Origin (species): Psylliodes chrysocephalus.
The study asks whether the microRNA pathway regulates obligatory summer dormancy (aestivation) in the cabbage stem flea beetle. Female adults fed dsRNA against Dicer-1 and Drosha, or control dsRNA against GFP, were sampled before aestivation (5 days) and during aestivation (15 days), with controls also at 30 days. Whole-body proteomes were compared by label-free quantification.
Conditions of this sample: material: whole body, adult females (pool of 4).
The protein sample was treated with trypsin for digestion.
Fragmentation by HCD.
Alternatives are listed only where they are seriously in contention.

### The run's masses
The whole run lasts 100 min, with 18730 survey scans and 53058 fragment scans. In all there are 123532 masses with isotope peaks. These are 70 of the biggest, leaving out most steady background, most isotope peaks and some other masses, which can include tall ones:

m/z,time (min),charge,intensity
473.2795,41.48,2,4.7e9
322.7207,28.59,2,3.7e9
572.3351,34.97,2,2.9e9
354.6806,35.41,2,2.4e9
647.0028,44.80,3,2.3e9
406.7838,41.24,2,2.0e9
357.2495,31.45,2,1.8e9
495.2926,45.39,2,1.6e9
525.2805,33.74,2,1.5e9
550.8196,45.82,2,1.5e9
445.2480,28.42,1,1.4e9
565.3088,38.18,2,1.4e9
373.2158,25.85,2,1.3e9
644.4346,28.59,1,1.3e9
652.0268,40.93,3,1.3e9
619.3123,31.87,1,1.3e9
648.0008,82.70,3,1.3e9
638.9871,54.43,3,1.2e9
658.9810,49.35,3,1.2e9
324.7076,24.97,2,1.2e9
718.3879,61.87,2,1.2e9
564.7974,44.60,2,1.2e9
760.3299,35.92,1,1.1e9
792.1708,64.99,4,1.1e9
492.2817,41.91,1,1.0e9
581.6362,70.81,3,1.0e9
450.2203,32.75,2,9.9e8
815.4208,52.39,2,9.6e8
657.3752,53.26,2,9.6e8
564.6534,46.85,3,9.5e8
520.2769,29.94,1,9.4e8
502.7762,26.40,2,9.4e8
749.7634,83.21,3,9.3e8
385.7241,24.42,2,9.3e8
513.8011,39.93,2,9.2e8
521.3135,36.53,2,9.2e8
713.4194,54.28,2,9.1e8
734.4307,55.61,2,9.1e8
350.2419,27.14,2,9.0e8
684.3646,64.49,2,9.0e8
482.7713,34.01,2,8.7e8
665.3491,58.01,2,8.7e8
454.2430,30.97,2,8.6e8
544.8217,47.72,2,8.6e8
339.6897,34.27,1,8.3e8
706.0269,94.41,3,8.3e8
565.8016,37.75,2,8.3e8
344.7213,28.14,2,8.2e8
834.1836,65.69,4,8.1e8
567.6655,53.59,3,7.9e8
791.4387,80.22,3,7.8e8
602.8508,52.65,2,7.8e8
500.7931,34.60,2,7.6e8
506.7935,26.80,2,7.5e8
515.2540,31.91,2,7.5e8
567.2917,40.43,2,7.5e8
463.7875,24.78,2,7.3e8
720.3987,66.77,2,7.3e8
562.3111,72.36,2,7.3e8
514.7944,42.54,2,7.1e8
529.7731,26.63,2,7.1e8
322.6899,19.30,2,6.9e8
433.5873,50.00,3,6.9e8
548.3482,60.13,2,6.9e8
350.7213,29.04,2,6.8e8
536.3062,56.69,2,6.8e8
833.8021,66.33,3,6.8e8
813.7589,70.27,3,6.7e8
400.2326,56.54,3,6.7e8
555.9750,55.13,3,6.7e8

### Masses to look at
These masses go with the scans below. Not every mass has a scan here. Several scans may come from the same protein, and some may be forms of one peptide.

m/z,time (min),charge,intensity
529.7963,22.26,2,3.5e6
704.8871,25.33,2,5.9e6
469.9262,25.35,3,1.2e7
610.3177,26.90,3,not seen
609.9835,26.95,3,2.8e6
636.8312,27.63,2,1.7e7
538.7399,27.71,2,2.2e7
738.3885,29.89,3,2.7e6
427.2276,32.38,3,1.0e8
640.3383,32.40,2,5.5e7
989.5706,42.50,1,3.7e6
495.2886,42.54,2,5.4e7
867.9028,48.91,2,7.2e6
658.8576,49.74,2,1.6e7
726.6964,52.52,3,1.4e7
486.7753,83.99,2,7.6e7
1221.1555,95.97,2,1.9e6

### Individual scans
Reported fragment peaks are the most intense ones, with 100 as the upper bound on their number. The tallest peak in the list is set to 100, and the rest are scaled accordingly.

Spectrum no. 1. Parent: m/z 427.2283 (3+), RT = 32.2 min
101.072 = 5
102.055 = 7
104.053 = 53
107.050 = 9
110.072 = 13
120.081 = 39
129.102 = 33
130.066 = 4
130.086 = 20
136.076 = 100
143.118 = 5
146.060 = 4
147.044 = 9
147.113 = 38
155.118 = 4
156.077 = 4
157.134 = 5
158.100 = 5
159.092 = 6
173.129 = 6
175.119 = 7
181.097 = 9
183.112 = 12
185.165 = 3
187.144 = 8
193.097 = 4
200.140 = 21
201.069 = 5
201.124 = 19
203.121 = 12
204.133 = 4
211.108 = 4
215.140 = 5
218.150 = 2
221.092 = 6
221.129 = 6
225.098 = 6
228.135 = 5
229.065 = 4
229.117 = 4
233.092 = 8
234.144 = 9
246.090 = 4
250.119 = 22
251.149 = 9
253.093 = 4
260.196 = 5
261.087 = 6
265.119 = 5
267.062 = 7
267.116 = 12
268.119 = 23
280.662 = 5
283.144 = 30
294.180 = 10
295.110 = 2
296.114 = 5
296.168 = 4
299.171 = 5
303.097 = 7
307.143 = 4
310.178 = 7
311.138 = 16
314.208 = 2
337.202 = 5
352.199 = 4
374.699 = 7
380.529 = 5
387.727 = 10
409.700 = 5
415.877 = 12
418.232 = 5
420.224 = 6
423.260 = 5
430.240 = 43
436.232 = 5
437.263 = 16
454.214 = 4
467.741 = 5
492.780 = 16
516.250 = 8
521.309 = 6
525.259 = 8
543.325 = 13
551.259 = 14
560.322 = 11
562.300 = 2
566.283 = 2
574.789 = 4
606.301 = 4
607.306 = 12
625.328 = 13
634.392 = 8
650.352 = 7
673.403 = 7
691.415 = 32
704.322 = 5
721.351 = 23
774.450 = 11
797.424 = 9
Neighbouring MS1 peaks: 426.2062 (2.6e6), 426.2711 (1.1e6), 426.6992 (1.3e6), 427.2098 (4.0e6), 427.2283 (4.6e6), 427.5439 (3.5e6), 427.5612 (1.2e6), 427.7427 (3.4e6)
Possible identities:
1. NYEVTIHLYK, probability 99%
From: CS domain-containing protein (PSYICH_LOCUS5678, A0A9P0CSV0)
Ions assigned:
- y1, 147.113
- y2, 310.178
- y3, 423.260
- y4, 560.322
- y4 2+, 280.662
- y5, 673.403
- y5 2+, 337.202
- y6, 774.450
- y6 2+, 387.727
- y7 2+, 437.263
- y1-H2O, 129.102
- y1-NH3, 130.086
- y8-H2O 2+, 492.780
- b2-NH3, 261.087
- a2, 250.119
- VTI internal, 314.208
- TIH internal, 352.199
- imm E, 102.055
- imm H, 110.072
- imm Y, 136.076

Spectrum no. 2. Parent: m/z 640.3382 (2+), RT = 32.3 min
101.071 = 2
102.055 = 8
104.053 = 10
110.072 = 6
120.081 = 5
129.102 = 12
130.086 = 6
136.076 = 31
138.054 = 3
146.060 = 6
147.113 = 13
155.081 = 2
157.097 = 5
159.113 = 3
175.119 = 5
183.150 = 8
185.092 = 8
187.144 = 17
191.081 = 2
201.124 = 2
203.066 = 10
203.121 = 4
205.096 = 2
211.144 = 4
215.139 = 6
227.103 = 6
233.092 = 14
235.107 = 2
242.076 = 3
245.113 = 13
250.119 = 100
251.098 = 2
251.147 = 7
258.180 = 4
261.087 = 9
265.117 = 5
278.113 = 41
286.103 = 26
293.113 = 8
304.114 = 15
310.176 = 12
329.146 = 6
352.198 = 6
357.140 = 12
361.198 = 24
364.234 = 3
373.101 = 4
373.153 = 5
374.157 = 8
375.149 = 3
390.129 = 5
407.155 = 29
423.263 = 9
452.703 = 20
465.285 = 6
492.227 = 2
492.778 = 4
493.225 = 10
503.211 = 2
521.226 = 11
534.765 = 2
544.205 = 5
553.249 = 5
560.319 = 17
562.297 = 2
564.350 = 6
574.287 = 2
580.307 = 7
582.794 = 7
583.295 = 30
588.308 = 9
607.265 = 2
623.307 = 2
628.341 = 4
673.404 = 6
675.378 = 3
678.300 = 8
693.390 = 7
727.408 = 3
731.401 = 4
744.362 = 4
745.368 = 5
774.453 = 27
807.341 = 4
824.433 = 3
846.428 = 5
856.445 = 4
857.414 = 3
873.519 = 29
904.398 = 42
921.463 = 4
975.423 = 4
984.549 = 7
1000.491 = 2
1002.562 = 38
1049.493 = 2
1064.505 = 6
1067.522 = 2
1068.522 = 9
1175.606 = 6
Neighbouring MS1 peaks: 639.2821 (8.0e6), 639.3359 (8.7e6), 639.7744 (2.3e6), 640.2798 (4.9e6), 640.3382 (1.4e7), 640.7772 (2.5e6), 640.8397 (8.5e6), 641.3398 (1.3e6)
The same neutral mass as scan 1, at another charge and at about the same time. The peaks in common include scan 1's y1, y2, y3, y4, y5 and y6.
Possible identities:
1. NYEVTIHLYK, probability 99%
From: CS domain-containing protein (PSYICH_LOCUS5678, A0A9P0CSV0)
Ions assigned:
- y1, 147.113
- y2, 310.176
- y3, 423.263
- y4, 560.319
- y5, 673.404
- y6, 774.453
- y7, 873.519
- y8, 1002.562
- b2, 278.113
- b3, 407.155
- b7, 857.414
- y1-H2O, 129.102
- y1-NH3, 130.086
- y8-H2O, 984.549
- y8-H2O 2+, 492.778
- b2-NH3, 261.087
- b3-NH3, 390.129
- a2, 250.119
- TI-CO internal, 187.144
- VT internal, 201.124
- TI internal, 215.139
- YE-CO internal, 265.117
- YE internal, 293.113
- TIH internal, 352.198
- IHL internal, 364.234
- TIHL internal, 465.285
- imm E, 102.055
- imm H, 110.072
- imm Y, 136.076

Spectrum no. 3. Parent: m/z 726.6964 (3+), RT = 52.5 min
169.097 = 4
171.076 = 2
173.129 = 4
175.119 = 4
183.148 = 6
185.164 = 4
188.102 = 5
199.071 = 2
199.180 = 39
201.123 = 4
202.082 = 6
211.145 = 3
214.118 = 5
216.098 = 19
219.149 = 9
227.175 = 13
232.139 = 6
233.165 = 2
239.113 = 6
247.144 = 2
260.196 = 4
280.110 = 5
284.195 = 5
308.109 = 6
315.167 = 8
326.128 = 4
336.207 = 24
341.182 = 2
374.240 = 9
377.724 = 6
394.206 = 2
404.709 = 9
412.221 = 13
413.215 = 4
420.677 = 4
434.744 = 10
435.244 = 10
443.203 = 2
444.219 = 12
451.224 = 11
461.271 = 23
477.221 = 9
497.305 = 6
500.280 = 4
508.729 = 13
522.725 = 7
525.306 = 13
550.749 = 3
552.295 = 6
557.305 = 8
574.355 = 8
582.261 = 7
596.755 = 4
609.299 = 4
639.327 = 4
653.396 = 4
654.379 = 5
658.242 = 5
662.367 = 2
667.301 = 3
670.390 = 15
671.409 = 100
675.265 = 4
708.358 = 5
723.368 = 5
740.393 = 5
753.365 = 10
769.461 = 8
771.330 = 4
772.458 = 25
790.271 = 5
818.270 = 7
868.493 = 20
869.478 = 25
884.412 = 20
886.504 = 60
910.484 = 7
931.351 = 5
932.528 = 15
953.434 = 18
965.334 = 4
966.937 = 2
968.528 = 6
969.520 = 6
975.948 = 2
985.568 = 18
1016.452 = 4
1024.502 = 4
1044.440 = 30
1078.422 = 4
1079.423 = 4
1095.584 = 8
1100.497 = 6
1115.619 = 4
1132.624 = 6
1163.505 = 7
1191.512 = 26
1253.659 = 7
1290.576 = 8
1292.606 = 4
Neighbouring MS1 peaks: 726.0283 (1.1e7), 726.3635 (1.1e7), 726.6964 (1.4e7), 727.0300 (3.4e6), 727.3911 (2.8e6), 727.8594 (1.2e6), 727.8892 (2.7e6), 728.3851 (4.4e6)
Possible identities: none found
Several fragments fit a peptide of similar m/z: IIGMHSNMC(+57.02)FVNTPLSNIK, 3+, precursor 726.03. Ions: b2 227.175, y2 260.196, b3 284.195, y3 374.240, y4 461.271, b5 552.295, y5 574.355, b6 639.327, y6 671.409, y7 772.458, b8 884.412, y8 886.504, y9 985.568, b9 1044.440, b10 1191.512, b11 1290.576

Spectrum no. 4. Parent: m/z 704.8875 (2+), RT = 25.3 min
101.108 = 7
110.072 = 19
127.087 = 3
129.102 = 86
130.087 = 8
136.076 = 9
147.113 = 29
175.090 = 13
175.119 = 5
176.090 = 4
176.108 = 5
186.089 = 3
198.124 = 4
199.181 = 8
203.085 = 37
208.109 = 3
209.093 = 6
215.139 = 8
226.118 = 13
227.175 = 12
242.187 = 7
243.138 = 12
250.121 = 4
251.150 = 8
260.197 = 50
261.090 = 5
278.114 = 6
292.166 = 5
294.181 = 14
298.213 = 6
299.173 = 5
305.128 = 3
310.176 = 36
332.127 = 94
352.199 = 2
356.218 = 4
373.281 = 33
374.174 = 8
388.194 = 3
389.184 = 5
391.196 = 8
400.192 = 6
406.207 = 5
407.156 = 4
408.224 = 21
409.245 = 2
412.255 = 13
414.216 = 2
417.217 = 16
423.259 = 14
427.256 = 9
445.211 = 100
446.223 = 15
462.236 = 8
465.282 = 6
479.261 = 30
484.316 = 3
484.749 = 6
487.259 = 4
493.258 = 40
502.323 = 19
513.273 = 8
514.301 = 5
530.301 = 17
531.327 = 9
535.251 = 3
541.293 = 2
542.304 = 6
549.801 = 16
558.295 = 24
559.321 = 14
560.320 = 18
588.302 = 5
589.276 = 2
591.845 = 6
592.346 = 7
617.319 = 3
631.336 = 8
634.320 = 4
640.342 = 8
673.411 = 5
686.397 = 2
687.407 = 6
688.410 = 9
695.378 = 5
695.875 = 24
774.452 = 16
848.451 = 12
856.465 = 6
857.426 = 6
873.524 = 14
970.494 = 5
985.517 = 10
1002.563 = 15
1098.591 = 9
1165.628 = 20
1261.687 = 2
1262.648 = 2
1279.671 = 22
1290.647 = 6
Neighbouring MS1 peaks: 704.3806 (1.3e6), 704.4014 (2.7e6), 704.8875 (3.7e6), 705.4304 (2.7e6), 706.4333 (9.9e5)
Possible identities:
1. KNYEVTIHLYK at M+1, probability 99%
From: CS domain-containing protein (PSYICH_LOCUS5678, A0A9P0CSV0)
Ions assigned:
- y1, 147.113
- y2, 310.176
- y3, 423.259
- y4, 560.320
- y5, 673.411
- y6, 774.452
- y7, 873.524
- y8, 1002.563
- y9, 1165.628
- y10, 1279.671
- y10 2+, 640.342
- b3, 406.207
- b4, 535.251
- b5, 634.320
- b7, 848.451
- b8, 985.517
- b8 2+, 493.258
- b9, 1098.591
- b9 2+, 549.801
- b10 2+, 631.336
- y1-H2O, 129.102
- y1-NH3, 130.087
- y2-H2O, 292.166
- y10-NH3, 1262.648
- b2-NH3, 226.118
- b3-H2O, 388.194
- b3-NH3, 389.184
- b8-NH3 2+, 484.749
- b9-NH3 2+, 541.293
- a1, 101.108
- precursor-H2O 2+, 695.378
- precursor-NH3 2+, 695.875
- TIH internal, 352.199
- NYE internal, 407.156
- HLY internal, 414.216
- TIHL internal, 465.282
- imm H, 110.072
- imm Y, 136.076

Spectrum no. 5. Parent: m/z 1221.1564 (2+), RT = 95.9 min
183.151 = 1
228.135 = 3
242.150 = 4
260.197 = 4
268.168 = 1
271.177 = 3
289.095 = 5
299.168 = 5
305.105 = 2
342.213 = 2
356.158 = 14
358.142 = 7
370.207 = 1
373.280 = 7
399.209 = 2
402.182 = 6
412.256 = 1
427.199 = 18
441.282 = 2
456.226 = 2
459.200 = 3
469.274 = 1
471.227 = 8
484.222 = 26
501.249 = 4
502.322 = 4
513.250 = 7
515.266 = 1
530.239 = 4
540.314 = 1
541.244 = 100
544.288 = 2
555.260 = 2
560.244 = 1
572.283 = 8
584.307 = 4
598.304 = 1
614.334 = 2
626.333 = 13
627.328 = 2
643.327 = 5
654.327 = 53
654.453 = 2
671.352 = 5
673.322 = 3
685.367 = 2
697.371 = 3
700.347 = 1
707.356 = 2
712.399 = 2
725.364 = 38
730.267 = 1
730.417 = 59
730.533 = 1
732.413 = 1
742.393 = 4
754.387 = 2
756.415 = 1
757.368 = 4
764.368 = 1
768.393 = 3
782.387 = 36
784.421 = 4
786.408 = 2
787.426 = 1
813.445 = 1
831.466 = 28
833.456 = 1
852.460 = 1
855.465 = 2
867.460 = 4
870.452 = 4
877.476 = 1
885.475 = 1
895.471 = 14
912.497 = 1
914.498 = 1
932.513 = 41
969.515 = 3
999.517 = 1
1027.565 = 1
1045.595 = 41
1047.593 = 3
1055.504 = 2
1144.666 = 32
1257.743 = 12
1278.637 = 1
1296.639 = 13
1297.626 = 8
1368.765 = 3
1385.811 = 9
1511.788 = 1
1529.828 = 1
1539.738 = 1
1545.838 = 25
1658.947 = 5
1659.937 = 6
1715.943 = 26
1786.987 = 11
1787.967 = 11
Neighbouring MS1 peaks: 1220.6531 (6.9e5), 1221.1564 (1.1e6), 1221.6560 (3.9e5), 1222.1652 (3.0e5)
Possible identities: not identified

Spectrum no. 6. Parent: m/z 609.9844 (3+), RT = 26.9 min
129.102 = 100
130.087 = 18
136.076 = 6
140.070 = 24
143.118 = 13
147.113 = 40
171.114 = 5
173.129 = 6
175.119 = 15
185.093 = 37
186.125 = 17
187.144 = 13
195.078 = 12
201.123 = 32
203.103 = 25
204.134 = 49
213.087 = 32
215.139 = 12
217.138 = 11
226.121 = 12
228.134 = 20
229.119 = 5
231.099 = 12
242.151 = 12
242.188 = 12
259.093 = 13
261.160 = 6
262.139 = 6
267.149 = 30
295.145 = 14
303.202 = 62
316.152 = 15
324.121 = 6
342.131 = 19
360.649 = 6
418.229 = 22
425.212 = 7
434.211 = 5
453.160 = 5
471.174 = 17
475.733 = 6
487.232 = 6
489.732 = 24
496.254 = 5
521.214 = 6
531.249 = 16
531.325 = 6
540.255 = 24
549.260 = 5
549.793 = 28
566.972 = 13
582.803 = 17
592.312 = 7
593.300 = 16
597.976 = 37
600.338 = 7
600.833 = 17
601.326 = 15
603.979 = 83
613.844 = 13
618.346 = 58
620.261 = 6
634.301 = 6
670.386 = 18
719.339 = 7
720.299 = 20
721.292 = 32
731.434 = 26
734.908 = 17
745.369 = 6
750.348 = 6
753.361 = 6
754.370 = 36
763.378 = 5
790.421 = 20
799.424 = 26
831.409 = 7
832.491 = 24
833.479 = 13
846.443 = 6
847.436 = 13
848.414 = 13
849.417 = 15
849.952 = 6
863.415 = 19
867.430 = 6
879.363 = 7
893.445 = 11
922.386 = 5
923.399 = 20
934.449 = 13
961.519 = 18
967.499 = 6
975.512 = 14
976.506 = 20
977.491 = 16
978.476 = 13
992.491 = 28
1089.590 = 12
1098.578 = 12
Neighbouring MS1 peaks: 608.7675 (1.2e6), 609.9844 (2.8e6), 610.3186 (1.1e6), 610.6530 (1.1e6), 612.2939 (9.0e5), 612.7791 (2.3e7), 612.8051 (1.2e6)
Possible identities:
1. ETEELKHETISLDVGK, probability 99%
From: HTH cro/C1-type domain-containing protein (PSYICH_LOCUS8642, A0A9P0CUF9)
Ions assigned:
- y1, 147.113
- y2, 204.134
- y3, 303.202
- y4, 418.229
- y6, 618.346
- y7, 731.434
- y8, 832.491
- y9, 961.519
- y10, 1098.578
- y10 2+, 549.793
- y11 2+, 613.844
- y12 2+, 670.386
- y13 2+, 734.908
- y14 2+, 799.424
- y15 2+, 849.952
- y15 3+, 566.972
- b2, 231.099
- b7, 867.430
- b7 2+, 434.211
- b9 2+, 549.260
- b13 2+, 763.378
- y1-H2O, 129.102
- y1-NH3, 130.087
- y2-H2O, 186.125
- y6-H2O, 600.338
- y6-NH3, 601.326
- y14-H2O 2+, 790.421
- b2-H2O, 213.087
- b3-H2O, 342.131
- b4-H2O, 471.174
- b7-H2O, 849.417
- b7-H2O 2+, 425.212
- b8-H2O 2+, 489.732
- b9-H2O 2+, 540.255
- b13-H2O 2+, 754.370
- a2, 203.103
- precursor-H2O 3+, 603.979
- IS-CO internal, 173.129
- TI-CO internal, 187.144
- IS internal, 201.123
- TI internal, 215.139
- LD internal, 229.119
- LK internal, 242.188
- EE internal, 259.093
- SLD internal, 316.152
- KHET internal, 496.254

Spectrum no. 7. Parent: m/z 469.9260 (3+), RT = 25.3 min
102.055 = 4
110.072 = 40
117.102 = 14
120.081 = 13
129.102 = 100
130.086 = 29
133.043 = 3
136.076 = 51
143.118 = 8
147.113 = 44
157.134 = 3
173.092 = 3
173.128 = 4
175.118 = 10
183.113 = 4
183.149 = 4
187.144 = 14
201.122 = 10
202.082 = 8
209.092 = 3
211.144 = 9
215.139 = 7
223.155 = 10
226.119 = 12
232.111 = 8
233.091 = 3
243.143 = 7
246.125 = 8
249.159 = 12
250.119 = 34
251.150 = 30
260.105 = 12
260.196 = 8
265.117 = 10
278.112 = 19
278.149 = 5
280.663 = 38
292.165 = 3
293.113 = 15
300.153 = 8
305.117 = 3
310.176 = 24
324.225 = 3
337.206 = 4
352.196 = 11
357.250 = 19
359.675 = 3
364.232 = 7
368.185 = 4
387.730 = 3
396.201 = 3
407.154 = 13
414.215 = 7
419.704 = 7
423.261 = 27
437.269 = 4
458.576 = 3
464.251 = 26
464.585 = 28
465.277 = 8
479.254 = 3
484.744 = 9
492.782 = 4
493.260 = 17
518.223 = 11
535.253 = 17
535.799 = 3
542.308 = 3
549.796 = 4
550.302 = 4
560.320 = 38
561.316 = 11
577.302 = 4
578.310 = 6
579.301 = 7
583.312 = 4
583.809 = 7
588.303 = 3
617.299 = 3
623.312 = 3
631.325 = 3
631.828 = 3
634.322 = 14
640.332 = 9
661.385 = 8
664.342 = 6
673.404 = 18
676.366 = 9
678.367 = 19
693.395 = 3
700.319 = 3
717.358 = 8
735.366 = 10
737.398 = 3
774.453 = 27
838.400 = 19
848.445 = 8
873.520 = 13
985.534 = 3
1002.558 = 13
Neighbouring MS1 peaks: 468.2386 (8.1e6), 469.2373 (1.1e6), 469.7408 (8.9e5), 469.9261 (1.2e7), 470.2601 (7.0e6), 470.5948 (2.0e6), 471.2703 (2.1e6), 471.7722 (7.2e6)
Compared with scan 1, this peptide measures about 128.09 Da heavier. Recurring here: scan 1's y3, y4, y4 2+, y5, y5 2+, y6, y6 2+ and y7 2+.
Possible identities:
1. KNYEVTIHLYK, probability 99%
From: CS domain-containing protein (PSYICH_LOCUS5678, A0A9P0CSV0)
Ions assigned:
- y1, 147.113
- y2, 310.176
- y3, 423.261
- y4, 560.320
- y4 2+, 280.663
- y5, 673.404
- y5 2+, 337.206
- y6, 774.453
- y6 2+, 387.730
- y7, 873.520
- y7 2+, 437.269
- y8, 1002.558
- y9 2+, 583.312
- y10 2+, 640.332
- b2, 243.143
- b4, 535.253
- b5, 634.322
- b6, 735.366
- b6 2+, 368.185
- b7, 848.445
- b8 2+, 493.260
- b9 2+, 549.796
- b10 2+, 631.325
- y1-H2O, 129.102
- y1-NH3, 130.086
- y2-H2O, 292.165
- y4-H2O, 542.308
- y8-NH3, 985.534
- y8-H2O 2+, 492.782
- y10-NH3 2+, 631.828
- b2-NH3, 226.119
- b4-NH3, 518.223
- b5-NH3, 617.299
- b6-H2O, 717.358
- b6-NH3 2+, 359.675
- b8-NH3 2+, 484.744
- precursor-NH3 3+, 464.251
- VT-CO internal, 173.128
- VT-H2O internal, 183.113
- TI-CO internal, 187.144
- VT internal, 201.122
- TI internal, 215.139
- IH-CO internal, 223.155
- NY-CO internal, 250.119
- IH internal, 251.150
- YE-CO internal, 265.117
- NY internal, 278.112
- YE internal, 293.113
- TIH internal, 352.196
- IHL internal, 364.232
- NYE internal, 407.154
- HLY internal, 414.215
- imm E, 102.055
- imm H, 110.072
- imm Y, 136.076
- precursor-NH3 3+ isotope, 464.585
- b9 2+ isotope, 550.302

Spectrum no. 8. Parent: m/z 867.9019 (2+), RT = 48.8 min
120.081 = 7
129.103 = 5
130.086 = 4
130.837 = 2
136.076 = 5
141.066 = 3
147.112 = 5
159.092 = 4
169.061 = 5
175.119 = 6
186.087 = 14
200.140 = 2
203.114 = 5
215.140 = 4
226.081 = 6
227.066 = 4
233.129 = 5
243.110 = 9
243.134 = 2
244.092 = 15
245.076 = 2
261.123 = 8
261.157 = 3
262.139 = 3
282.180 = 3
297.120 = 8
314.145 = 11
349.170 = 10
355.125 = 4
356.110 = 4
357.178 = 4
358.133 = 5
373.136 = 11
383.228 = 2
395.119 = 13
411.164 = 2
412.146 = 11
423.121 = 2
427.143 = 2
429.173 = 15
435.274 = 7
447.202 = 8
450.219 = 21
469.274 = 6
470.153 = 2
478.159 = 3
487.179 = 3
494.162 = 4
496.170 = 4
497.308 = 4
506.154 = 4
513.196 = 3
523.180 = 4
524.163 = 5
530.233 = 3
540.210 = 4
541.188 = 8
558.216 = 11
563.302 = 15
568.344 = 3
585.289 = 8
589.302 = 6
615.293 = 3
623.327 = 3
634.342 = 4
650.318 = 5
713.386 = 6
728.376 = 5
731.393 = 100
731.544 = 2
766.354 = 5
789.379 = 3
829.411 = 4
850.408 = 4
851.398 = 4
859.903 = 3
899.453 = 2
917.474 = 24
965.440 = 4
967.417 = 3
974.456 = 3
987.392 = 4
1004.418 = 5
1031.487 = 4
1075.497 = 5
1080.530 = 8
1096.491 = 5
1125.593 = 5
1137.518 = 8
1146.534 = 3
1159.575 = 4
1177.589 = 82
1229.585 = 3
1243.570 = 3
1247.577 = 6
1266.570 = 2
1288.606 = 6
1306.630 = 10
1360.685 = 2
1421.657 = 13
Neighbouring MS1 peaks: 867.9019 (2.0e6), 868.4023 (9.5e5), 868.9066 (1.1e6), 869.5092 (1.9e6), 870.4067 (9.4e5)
Possible identities:
1. ANQDEPYWPALTSDK, probability 99%
From: CS domain-containing protein (PSYICH_LOCUS5678, A0A9P0CSV0)
Ions assigned:
- y1, 147.112
- y2, 262.139
- y3, 349.170
- y4, 450.219
- y5, 563.302
- y6, 634.342
- y7, 731.393
- y8, 917.474
- y9, 1080.530
- y10, 1177.589
- y10 2+, 589.302
- y11, 1306.630
- y12, 1421.657
- b2, 186.087
- b3, 314.145
- b4, 429.173
- b5, 558.216
- b8, 1004.418
- y1-H2O, 129.103
- y1-NH3, 130.086
- y7-H2O, 713.386
- y8-H2O, 899.453
- y10-H2O, 1159.575
- y11-H2O, 1288.606
- y13-H2O 2+, 766.354
- b2-NH3, 169.061
- b3-NH3, 297.120
- b4-H2O, 411.164
- b4-NH3, 412.146
- b5-H2O, 540.210
- b5-NH3, 541.188
- b8-NH3, 987.392
- LT internal, 215.140
- DE-H2O internal, 227.066
- PY-CO internal, 233.129
- NQ internal, 243.110
- QD internal, 244.092
- DE internal, 245.076
- PY internal, 261.123
- PAL internal, 282.180
- QDE-H2O internal, 355.125
- NQD internal, 358.133
- QDE internal, 373.136
- PALT internal, 383.228
- PYW internal, 447.202
- NQDE internal, 487.179
- PALTSD internal, 585.289
- PYWPA internal, 615.293
- PYWPAL internal, 728.376
- imm Y, 136.076
- imm W, 159.092
Likely interfering peptide: GHLDNISNNMFITATNADNGELNK, 3+, precursor 868.41. Ions: y2 261.157, b8 851.398, b9 965.440, y9 974.456, y10 1075.497, b10 1096.491, y11 1146.534

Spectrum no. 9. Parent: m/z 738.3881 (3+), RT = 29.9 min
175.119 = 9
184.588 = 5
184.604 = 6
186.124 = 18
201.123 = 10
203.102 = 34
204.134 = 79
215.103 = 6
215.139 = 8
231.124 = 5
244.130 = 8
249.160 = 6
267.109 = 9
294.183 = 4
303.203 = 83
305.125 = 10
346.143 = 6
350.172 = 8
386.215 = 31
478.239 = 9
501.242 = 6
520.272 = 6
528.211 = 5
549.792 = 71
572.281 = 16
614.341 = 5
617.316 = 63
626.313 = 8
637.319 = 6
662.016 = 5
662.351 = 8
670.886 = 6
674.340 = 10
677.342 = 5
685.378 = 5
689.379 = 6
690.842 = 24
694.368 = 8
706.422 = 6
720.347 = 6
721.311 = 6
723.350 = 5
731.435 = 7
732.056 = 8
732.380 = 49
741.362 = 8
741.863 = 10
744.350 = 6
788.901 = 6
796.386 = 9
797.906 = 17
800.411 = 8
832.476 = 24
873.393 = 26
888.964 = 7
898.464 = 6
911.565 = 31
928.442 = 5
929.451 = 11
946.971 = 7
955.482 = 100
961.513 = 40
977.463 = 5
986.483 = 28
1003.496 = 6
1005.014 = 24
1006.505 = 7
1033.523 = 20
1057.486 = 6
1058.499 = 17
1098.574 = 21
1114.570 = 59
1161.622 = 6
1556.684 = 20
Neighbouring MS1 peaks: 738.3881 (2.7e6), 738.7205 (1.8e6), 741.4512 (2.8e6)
Possible identities:
1. LDRETEELKHETISLDVGK at M+1, probability 99%
From: HTH cro/C1-type domain-containing protein (PSYICH_LOCUS8642, A0A9P0CUF9)
Ions assigned:
- y2, 204.134
- y3, 303.203
- y7, 731.435
- y8, 832.476
- y9, 961.513
- y10, 1098.574
- y10 2+, 549.792
- y17 3+, 662.016
- b6, 744.350
- b7, 873.393
- b8, 986.483
- b9, 1114.570
- b10 2+, 626.313
- b11 2+, 690.842
- b12 2+, 741.362
- b13 2+, 797.906
- b16 2+, 955.482
- b17 2+, 1005.014
- b18 2+, 1033.523
- y2-H2O, 186.124
- b10-H2O 2+, 617.316
- b13-H2O 2+, 788.901
- b15-H2O 2+, 888.964
- b16-NH3 2+, 946.971
- a2, 201.123
- precursor-H2O 3+, 732.056
- precursor-NH3 3+, 732.380
- DV internal, 215.103
- TI internal, 215.139
- HE internal, 267.109
- y17 3+ isotope, 662.351
- b12 2+ isotope, 741.863

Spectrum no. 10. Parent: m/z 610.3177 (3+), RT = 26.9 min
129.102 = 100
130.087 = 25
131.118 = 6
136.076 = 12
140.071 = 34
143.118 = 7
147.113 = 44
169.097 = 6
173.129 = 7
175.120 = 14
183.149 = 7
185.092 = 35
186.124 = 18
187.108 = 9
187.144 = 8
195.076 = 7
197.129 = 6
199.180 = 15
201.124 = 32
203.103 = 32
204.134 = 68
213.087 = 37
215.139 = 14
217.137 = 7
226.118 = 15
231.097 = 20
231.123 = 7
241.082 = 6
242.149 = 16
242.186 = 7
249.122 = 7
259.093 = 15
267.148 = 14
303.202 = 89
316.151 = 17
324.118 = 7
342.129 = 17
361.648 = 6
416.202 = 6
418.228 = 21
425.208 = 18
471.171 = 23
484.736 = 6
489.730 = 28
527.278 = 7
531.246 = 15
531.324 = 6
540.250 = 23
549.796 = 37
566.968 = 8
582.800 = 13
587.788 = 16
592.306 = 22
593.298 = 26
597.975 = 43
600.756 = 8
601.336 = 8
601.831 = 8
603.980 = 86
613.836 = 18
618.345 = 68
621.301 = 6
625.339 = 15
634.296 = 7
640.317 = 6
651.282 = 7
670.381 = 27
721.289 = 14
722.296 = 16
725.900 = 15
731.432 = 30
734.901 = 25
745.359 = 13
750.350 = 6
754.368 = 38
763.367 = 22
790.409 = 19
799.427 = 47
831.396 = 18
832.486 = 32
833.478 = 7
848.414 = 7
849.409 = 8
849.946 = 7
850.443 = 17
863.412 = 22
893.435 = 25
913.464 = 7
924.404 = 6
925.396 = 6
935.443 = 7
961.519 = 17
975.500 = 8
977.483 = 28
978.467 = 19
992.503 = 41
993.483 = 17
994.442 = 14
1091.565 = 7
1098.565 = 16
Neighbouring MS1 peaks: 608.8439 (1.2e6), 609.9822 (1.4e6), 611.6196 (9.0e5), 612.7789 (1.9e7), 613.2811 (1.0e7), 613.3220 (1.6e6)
Possible identities:
1. ETEELKHETISLDVGK at M+1, probability 99%
From: HTH cro/C1-type domain-containing protein (PSYICH_LOCUS8642, A0A9P0CUF9)
Ions assigned:
- y1, 147.113
- y2, 204.134
- y3, 303.202
- y4, 418.228
- y5, 531.324
- y6, 618.345
- y7, 731.432
- y8, 832.486
- y9, 961.519
- y10, 1098.565
- y10 2+, 549.796
- y11 2+, 613.836
- y12 2+, 670.381
- y13 2+, 734.901
- y14 2+, 799.427
- y15 2+, 849.946
- y15 3+, 566.968
- b2, 231.097
- b13 2+, 763.367
- y1-H2O, 129.102
- y1-NH3, 130.087
- y2-H2O, 186.124
- y2-NH3, 187.108
- y13-H2O 2+, 725.900
- y14-H2O 2+, 790.409
- b2-H2O, 213.087
- b3-H2O, 342.129
- b4-H2O, 471.171
- b7-H2O, 849.409
- b7-H2O 2+, 425.208
- b8-H2O, 978.467
- b8-H2O 2+, 489.730
- b9-H2O 2+, 540.250
- b11-H2O 2+, 640.317
- b13-H2O 2+, 754.368
- a2, 203.103
- precursor-H2O 3+, 603.980
- IS-CO internal, 173.129
- TI-CO internal, 187.144
- TI-H2O internal, 197.129
- IS internal, 201.124
- TI internal, 215.139
- EE-H2O internal, 241.082
- LK internal, 242.186
- EE internal, 259.093
- SLD internal, 316.151
- y15 2+ isotope, 850.443

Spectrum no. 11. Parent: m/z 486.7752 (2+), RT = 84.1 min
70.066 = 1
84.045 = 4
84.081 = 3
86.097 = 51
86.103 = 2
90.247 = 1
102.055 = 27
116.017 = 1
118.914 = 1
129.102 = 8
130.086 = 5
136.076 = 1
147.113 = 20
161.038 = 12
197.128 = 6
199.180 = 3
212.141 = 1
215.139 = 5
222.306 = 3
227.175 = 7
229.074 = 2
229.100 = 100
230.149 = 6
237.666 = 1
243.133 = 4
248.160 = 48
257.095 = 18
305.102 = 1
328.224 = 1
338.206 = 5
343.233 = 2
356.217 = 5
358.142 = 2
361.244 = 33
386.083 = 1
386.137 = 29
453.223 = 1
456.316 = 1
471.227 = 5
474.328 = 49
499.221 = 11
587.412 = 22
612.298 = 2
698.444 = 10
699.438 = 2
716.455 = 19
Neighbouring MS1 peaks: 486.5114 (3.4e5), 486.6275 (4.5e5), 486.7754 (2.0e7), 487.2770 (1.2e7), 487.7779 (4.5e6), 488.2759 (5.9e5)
Possible identities:
1. C(+39.99)IEILLTK, probability 70%
From: CS domain-containing protein (PSYICH_LOCUS5678, A0A9P0CSV0), if the peptide is right
Ions assigned:
- y1, 147.113
- y2, 248.160
- y3, 361.244
- y4, 474.328
- y4 2+, 237.666
- y5, 587.412
- y6, 716.455
- b2, 257.095
- b3, 386.137
- b4, 499.221
- y1-H2O, 129.102
- y1-NH3, 130.086
- y2-H2O, 230.149
- y3-H2O, 343.233
- y4-H2O, 456.316
- y6-H2O, 698.444
- a1, 116.017
- a2, 229.100
- a3, 358.142
- a4, 471.227
- LT-H2O internal, 197.128
- IL-CO internal, 199.180
- LT internal, 215.139
- IL internal, 227.175
- IE internal, 243.133
- LLT internal, 328.224
- IEI-H2O internal, 338.206
- IEI internal, 356.217
- imm E-H2O, 84.045
- imm K-NH3, 84.081
- imm L/I, 86.097
- imm E, 102.055

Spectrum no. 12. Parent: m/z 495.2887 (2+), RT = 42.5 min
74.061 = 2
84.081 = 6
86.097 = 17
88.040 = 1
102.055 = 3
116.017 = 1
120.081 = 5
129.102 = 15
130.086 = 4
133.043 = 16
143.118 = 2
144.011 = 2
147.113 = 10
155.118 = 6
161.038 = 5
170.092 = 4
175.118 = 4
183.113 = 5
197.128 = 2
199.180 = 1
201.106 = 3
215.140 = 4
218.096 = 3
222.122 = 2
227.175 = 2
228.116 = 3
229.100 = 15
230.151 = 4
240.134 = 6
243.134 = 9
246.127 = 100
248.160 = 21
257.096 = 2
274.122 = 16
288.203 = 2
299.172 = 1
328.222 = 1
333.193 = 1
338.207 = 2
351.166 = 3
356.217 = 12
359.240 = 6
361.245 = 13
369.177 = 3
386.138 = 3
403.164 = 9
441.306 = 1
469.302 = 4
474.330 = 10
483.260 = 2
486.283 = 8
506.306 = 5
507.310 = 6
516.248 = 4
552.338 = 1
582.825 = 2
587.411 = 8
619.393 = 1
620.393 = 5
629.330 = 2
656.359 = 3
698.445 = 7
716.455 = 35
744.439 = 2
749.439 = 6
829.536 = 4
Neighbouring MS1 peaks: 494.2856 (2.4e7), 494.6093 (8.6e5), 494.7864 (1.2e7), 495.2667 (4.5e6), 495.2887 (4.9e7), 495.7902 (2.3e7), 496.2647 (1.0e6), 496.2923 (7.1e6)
Possible identities:
1. C(+57.02)IEILLTK, probability 95%
From: CS domain-containing protein (PSYICH_LOCUS5678, A0A9P0CSV0)
Ions assigned:
- y1, 147.113
- y2, 248.160
- y3, 361.245
- y4, 474.330
- y5, 587.411
- y6, 716.455
- y7, 829.536
- b2, 274.122
- b3, 403.164
- b4, 516.248
- b5, 629.330
- y1-H2O, 129.102
- y1-NH3, 130.086
- y2-H2O, 230.151
- y6-H2O, 698.445
- a1, 133.043
- a2, 246.127
- precursor-H2O 2+, 486.283
- LT-H2O internal, 197.128
- IL-CO internal, 199.180
- LT internal, 215.140
- IL internal, 227.175
- IE internal, 243.134
- LLT internal, 328.222
- IEI-H2O internal, 338.207
- IEI internal, 356.217
- ILLT internal, 441.306
- IEIL internal, 469.302
- imm T, 74.061
- imm K-NH3, 84.081
- imm L/I, 86.097
- imm E, 102.055

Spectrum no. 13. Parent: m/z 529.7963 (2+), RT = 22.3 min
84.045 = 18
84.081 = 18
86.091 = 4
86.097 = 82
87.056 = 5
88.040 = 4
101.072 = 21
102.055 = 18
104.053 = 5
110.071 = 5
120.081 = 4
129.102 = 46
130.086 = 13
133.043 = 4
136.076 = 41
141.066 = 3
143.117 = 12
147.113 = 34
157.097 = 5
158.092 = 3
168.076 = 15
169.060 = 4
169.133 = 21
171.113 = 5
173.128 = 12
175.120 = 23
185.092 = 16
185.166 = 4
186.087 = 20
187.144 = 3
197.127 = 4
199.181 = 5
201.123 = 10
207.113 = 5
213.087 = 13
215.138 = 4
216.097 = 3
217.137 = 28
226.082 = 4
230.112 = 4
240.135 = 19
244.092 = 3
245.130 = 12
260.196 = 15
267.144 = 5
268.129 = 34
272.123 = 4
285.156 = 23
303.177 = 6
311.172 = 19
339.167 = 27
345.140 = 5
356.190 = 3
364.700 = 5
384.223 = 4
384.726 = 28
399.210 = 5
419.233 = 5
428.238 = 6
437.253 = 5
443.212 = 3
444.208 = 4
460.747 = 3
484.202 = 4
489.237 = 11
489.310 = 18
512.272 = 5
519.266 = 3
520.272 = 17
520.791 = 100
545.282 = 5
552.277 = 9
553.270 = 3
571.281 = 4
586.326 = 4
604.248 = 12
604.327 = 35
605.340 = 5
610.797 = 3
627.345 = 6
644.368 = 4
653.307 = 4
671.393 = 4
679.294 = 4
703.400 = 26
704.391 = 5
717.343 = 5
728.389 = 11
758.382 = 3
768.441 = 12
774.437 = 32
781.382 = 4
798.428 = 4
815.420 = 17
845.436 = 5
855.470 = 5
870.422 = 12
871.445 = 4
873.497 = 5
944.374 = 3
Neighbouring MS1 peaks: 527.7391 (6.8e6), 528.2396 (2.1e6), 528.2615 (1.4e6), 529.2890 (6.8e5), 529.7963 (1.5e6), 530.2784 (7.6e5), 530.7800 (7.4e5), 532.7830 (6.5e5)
Possible identities:
1. QGVAVDTQLK, probability 99%
From: HTH cro/C1-type domain-containing protein (PSYICH_LOCUS8642, A0A9P0CUF9)
Ions assigned:
- y1, 147.113
- y2, 260.196
- y4, 489.310
- y5, 604.327
- y6, 703.400
- y7, 774.437
- y8, 873.497
- y8 2+, 437.253
- b2, 186.087
- b3, 285.156
- b4, 356.190
- y1-H2O, 129.102
- y1-NH3, 130.086
- y5-H2O, 586.326
- b2-H2O, 168.076
- b2-NH3, 169.060
- b3-H2O, 267.144
- b3-NH3, 268.129
- b4-NH3, 339.167
- b6-H2O, 552.277
- b6-NH3, 553.270
- b8-H2O, 781.382
- a1, 101.072
- a2, 158.092
- precursor-H2O 2+, 520.791
- VA-CO internal, 143.117
- GV internal, 157.097
- VA internal, 171.113
- TQ internal, 230.112
- DTQ internal, 345.140
- VDTQ internal, 444.208
- imm Q-NH3, 84.045
- imm K-NH3, 84.081
- imm L/I, 86.097
- imm D, 88.040

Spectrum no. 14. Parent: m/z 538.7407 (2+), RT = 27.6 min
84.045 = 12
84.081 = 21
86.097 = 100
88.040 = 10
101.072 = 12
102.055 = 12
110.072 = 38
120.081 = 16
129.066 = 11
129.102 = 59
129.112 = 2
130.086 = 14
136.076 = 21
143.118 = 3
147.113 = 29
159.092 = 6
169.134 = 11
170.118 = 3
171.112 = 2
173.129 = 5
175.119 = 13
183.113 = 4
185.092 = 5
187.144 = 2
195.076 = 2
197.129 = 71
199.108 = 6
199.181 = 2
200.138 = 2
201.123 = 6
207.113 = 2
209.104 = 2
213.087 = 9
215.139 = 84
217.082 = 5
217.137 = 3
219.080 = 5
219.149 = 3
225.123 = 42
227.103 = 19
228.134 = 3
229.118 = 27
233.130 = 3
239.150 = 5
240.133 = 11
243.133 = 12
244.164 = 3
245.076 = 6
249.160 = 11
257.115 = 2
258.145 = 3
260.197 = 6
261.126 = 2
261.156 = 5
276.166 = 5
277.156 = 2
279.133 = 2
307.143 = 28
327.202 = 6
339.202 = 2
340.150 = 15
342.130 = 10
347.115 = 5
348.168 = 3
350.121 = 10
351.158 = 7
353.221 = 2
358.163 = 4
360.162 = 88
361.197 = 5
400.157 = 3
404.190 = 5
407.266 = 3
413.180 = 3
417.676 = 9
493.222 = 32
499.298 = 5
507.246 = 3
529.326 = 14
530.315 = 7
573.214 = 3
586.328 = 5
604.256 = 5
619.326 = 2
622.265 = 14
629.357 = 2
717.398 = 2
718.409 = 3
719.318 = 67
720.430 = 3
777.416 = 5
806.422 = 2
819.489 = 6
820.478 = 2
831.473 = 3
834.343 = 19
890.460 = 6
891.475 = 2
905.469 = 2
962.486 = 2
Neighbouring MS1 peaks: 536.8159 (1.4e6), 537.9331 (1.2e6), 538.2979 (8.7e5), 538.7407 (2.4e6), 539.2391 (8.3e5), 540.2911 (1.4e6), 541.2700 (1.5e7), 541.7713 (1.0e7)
Possible identities:
1. EIDPEWC(+57.02)K, probability 99%
From: CS domain-containing protein (PSYICH_LOCUS5678, A0A9P0CSV0)
Ions assigned:
- y1, 147.113
- y2, 307.143
- y3, 493.222
- y4, 622.265
- y5, 719.318
- y5 2+, 360.162
- y6, 834.343
- y6 2+, 417.676
- b2, 243.133
- b3, 358.163
- y1-H2O, 129.102
- y1-NH3, 130.086
- y4-H2O, 604.256
- y5-H2O 2+, 351.158
- b2-H2O, 225.123
- b3-H2O, 340.150
- a1, 102.055
- a2, 215.139
- DP-CO internal, 185.092
- PE-CO internal, 199.108
- ID-CO internal, 201.123
- DP internal, 213.087
- PE internal, 227.103
- ID internal, 229.118
- DPE internal, 342.130
- WC(+57.02) internal, 347.115
- PEW internal, 413.180
- PEWC(+57.02) internal, 573.214
- imm E-H2O, 84.045
- imm K-NH3, 84.081
- imm L/I, 86.097
- imm D, 88.040
- imm W, 159.092

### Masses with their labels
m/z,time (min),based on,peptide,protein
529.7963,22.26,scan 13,QGVAVDTQLK,HTH cro/C1-type domain-containing protein (A0A9P0CUF9)
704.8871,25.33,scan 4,KNYEVTIHLYK at M+1,CS domain-containing protein (A0A9P0CSV0)
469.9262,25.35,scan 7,KNYEVTIHLYK,CS domain-containing protein (A0A9P0CSV0)
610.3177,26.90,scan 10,ETEELKHETISLDVGK at M+1,HTH cro/C1-type domain-containing protein (A0A9P0CUF9)
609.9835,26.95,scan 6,ETEELKHETISLDVGK,HTH cro/C1-type domain-containing protein (A0A9P0CUF9)
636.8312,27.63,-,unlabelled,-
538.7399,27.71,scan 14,EIDPEWC(+57.02)K,CS domain-containing protein (A0A9P0CSV0)
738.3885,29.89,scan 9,LDRETEELKHETISLDVGK at M+1,HTH cro/C1-type domain-containing protein (A0A9P0CUF9)
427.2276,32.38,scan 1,NYEVTIHLYK,CS domain-containing protein (A0A9P0CSV0)
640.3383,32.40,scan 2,NYEVTIHLYK,CS domain-containing protein (A0A9P0CSV0)
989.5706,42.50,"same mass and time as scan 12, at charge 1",C(+57.02)IEILLTK,CS domain-containing protein (A0A9P0CSV0)
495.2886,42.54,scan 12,C(+57.02)IEILLTK,CS domain-containing protein (A0A9P0CSV0)
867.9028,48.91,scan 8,ANQDEPYWPALTSDK,CS domain-containing protein (A0A9P0CSV0)
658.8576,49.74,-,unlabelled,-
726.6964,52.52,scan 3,unlabelled,-
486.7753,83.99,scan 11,C(+39.99)IEILLTK (uncertain),"CS domain-containing protein (A0A9P0CSV0), if the peptide is right"
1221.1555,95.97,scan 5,unlabelled,-

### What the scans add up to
- Scans 1, 2, 4, 7, 8, 12 and 14: 5 peptides of CS domain-containing protein (PSYICH_LOCUS5678, A0A9P0CSV0). These scans cover residues 51-69 and 76-98 of its 171 residues. Scan 11 may belong here too.
- Scans 6, 9, 10 and 13: 3 peptides of HTH cro/C1-type domain-containing protein (PSYICH_LOCUS8642, A0A9P0CUF9). These scans cover residues 32-41 and 59-77 of its 170 residues.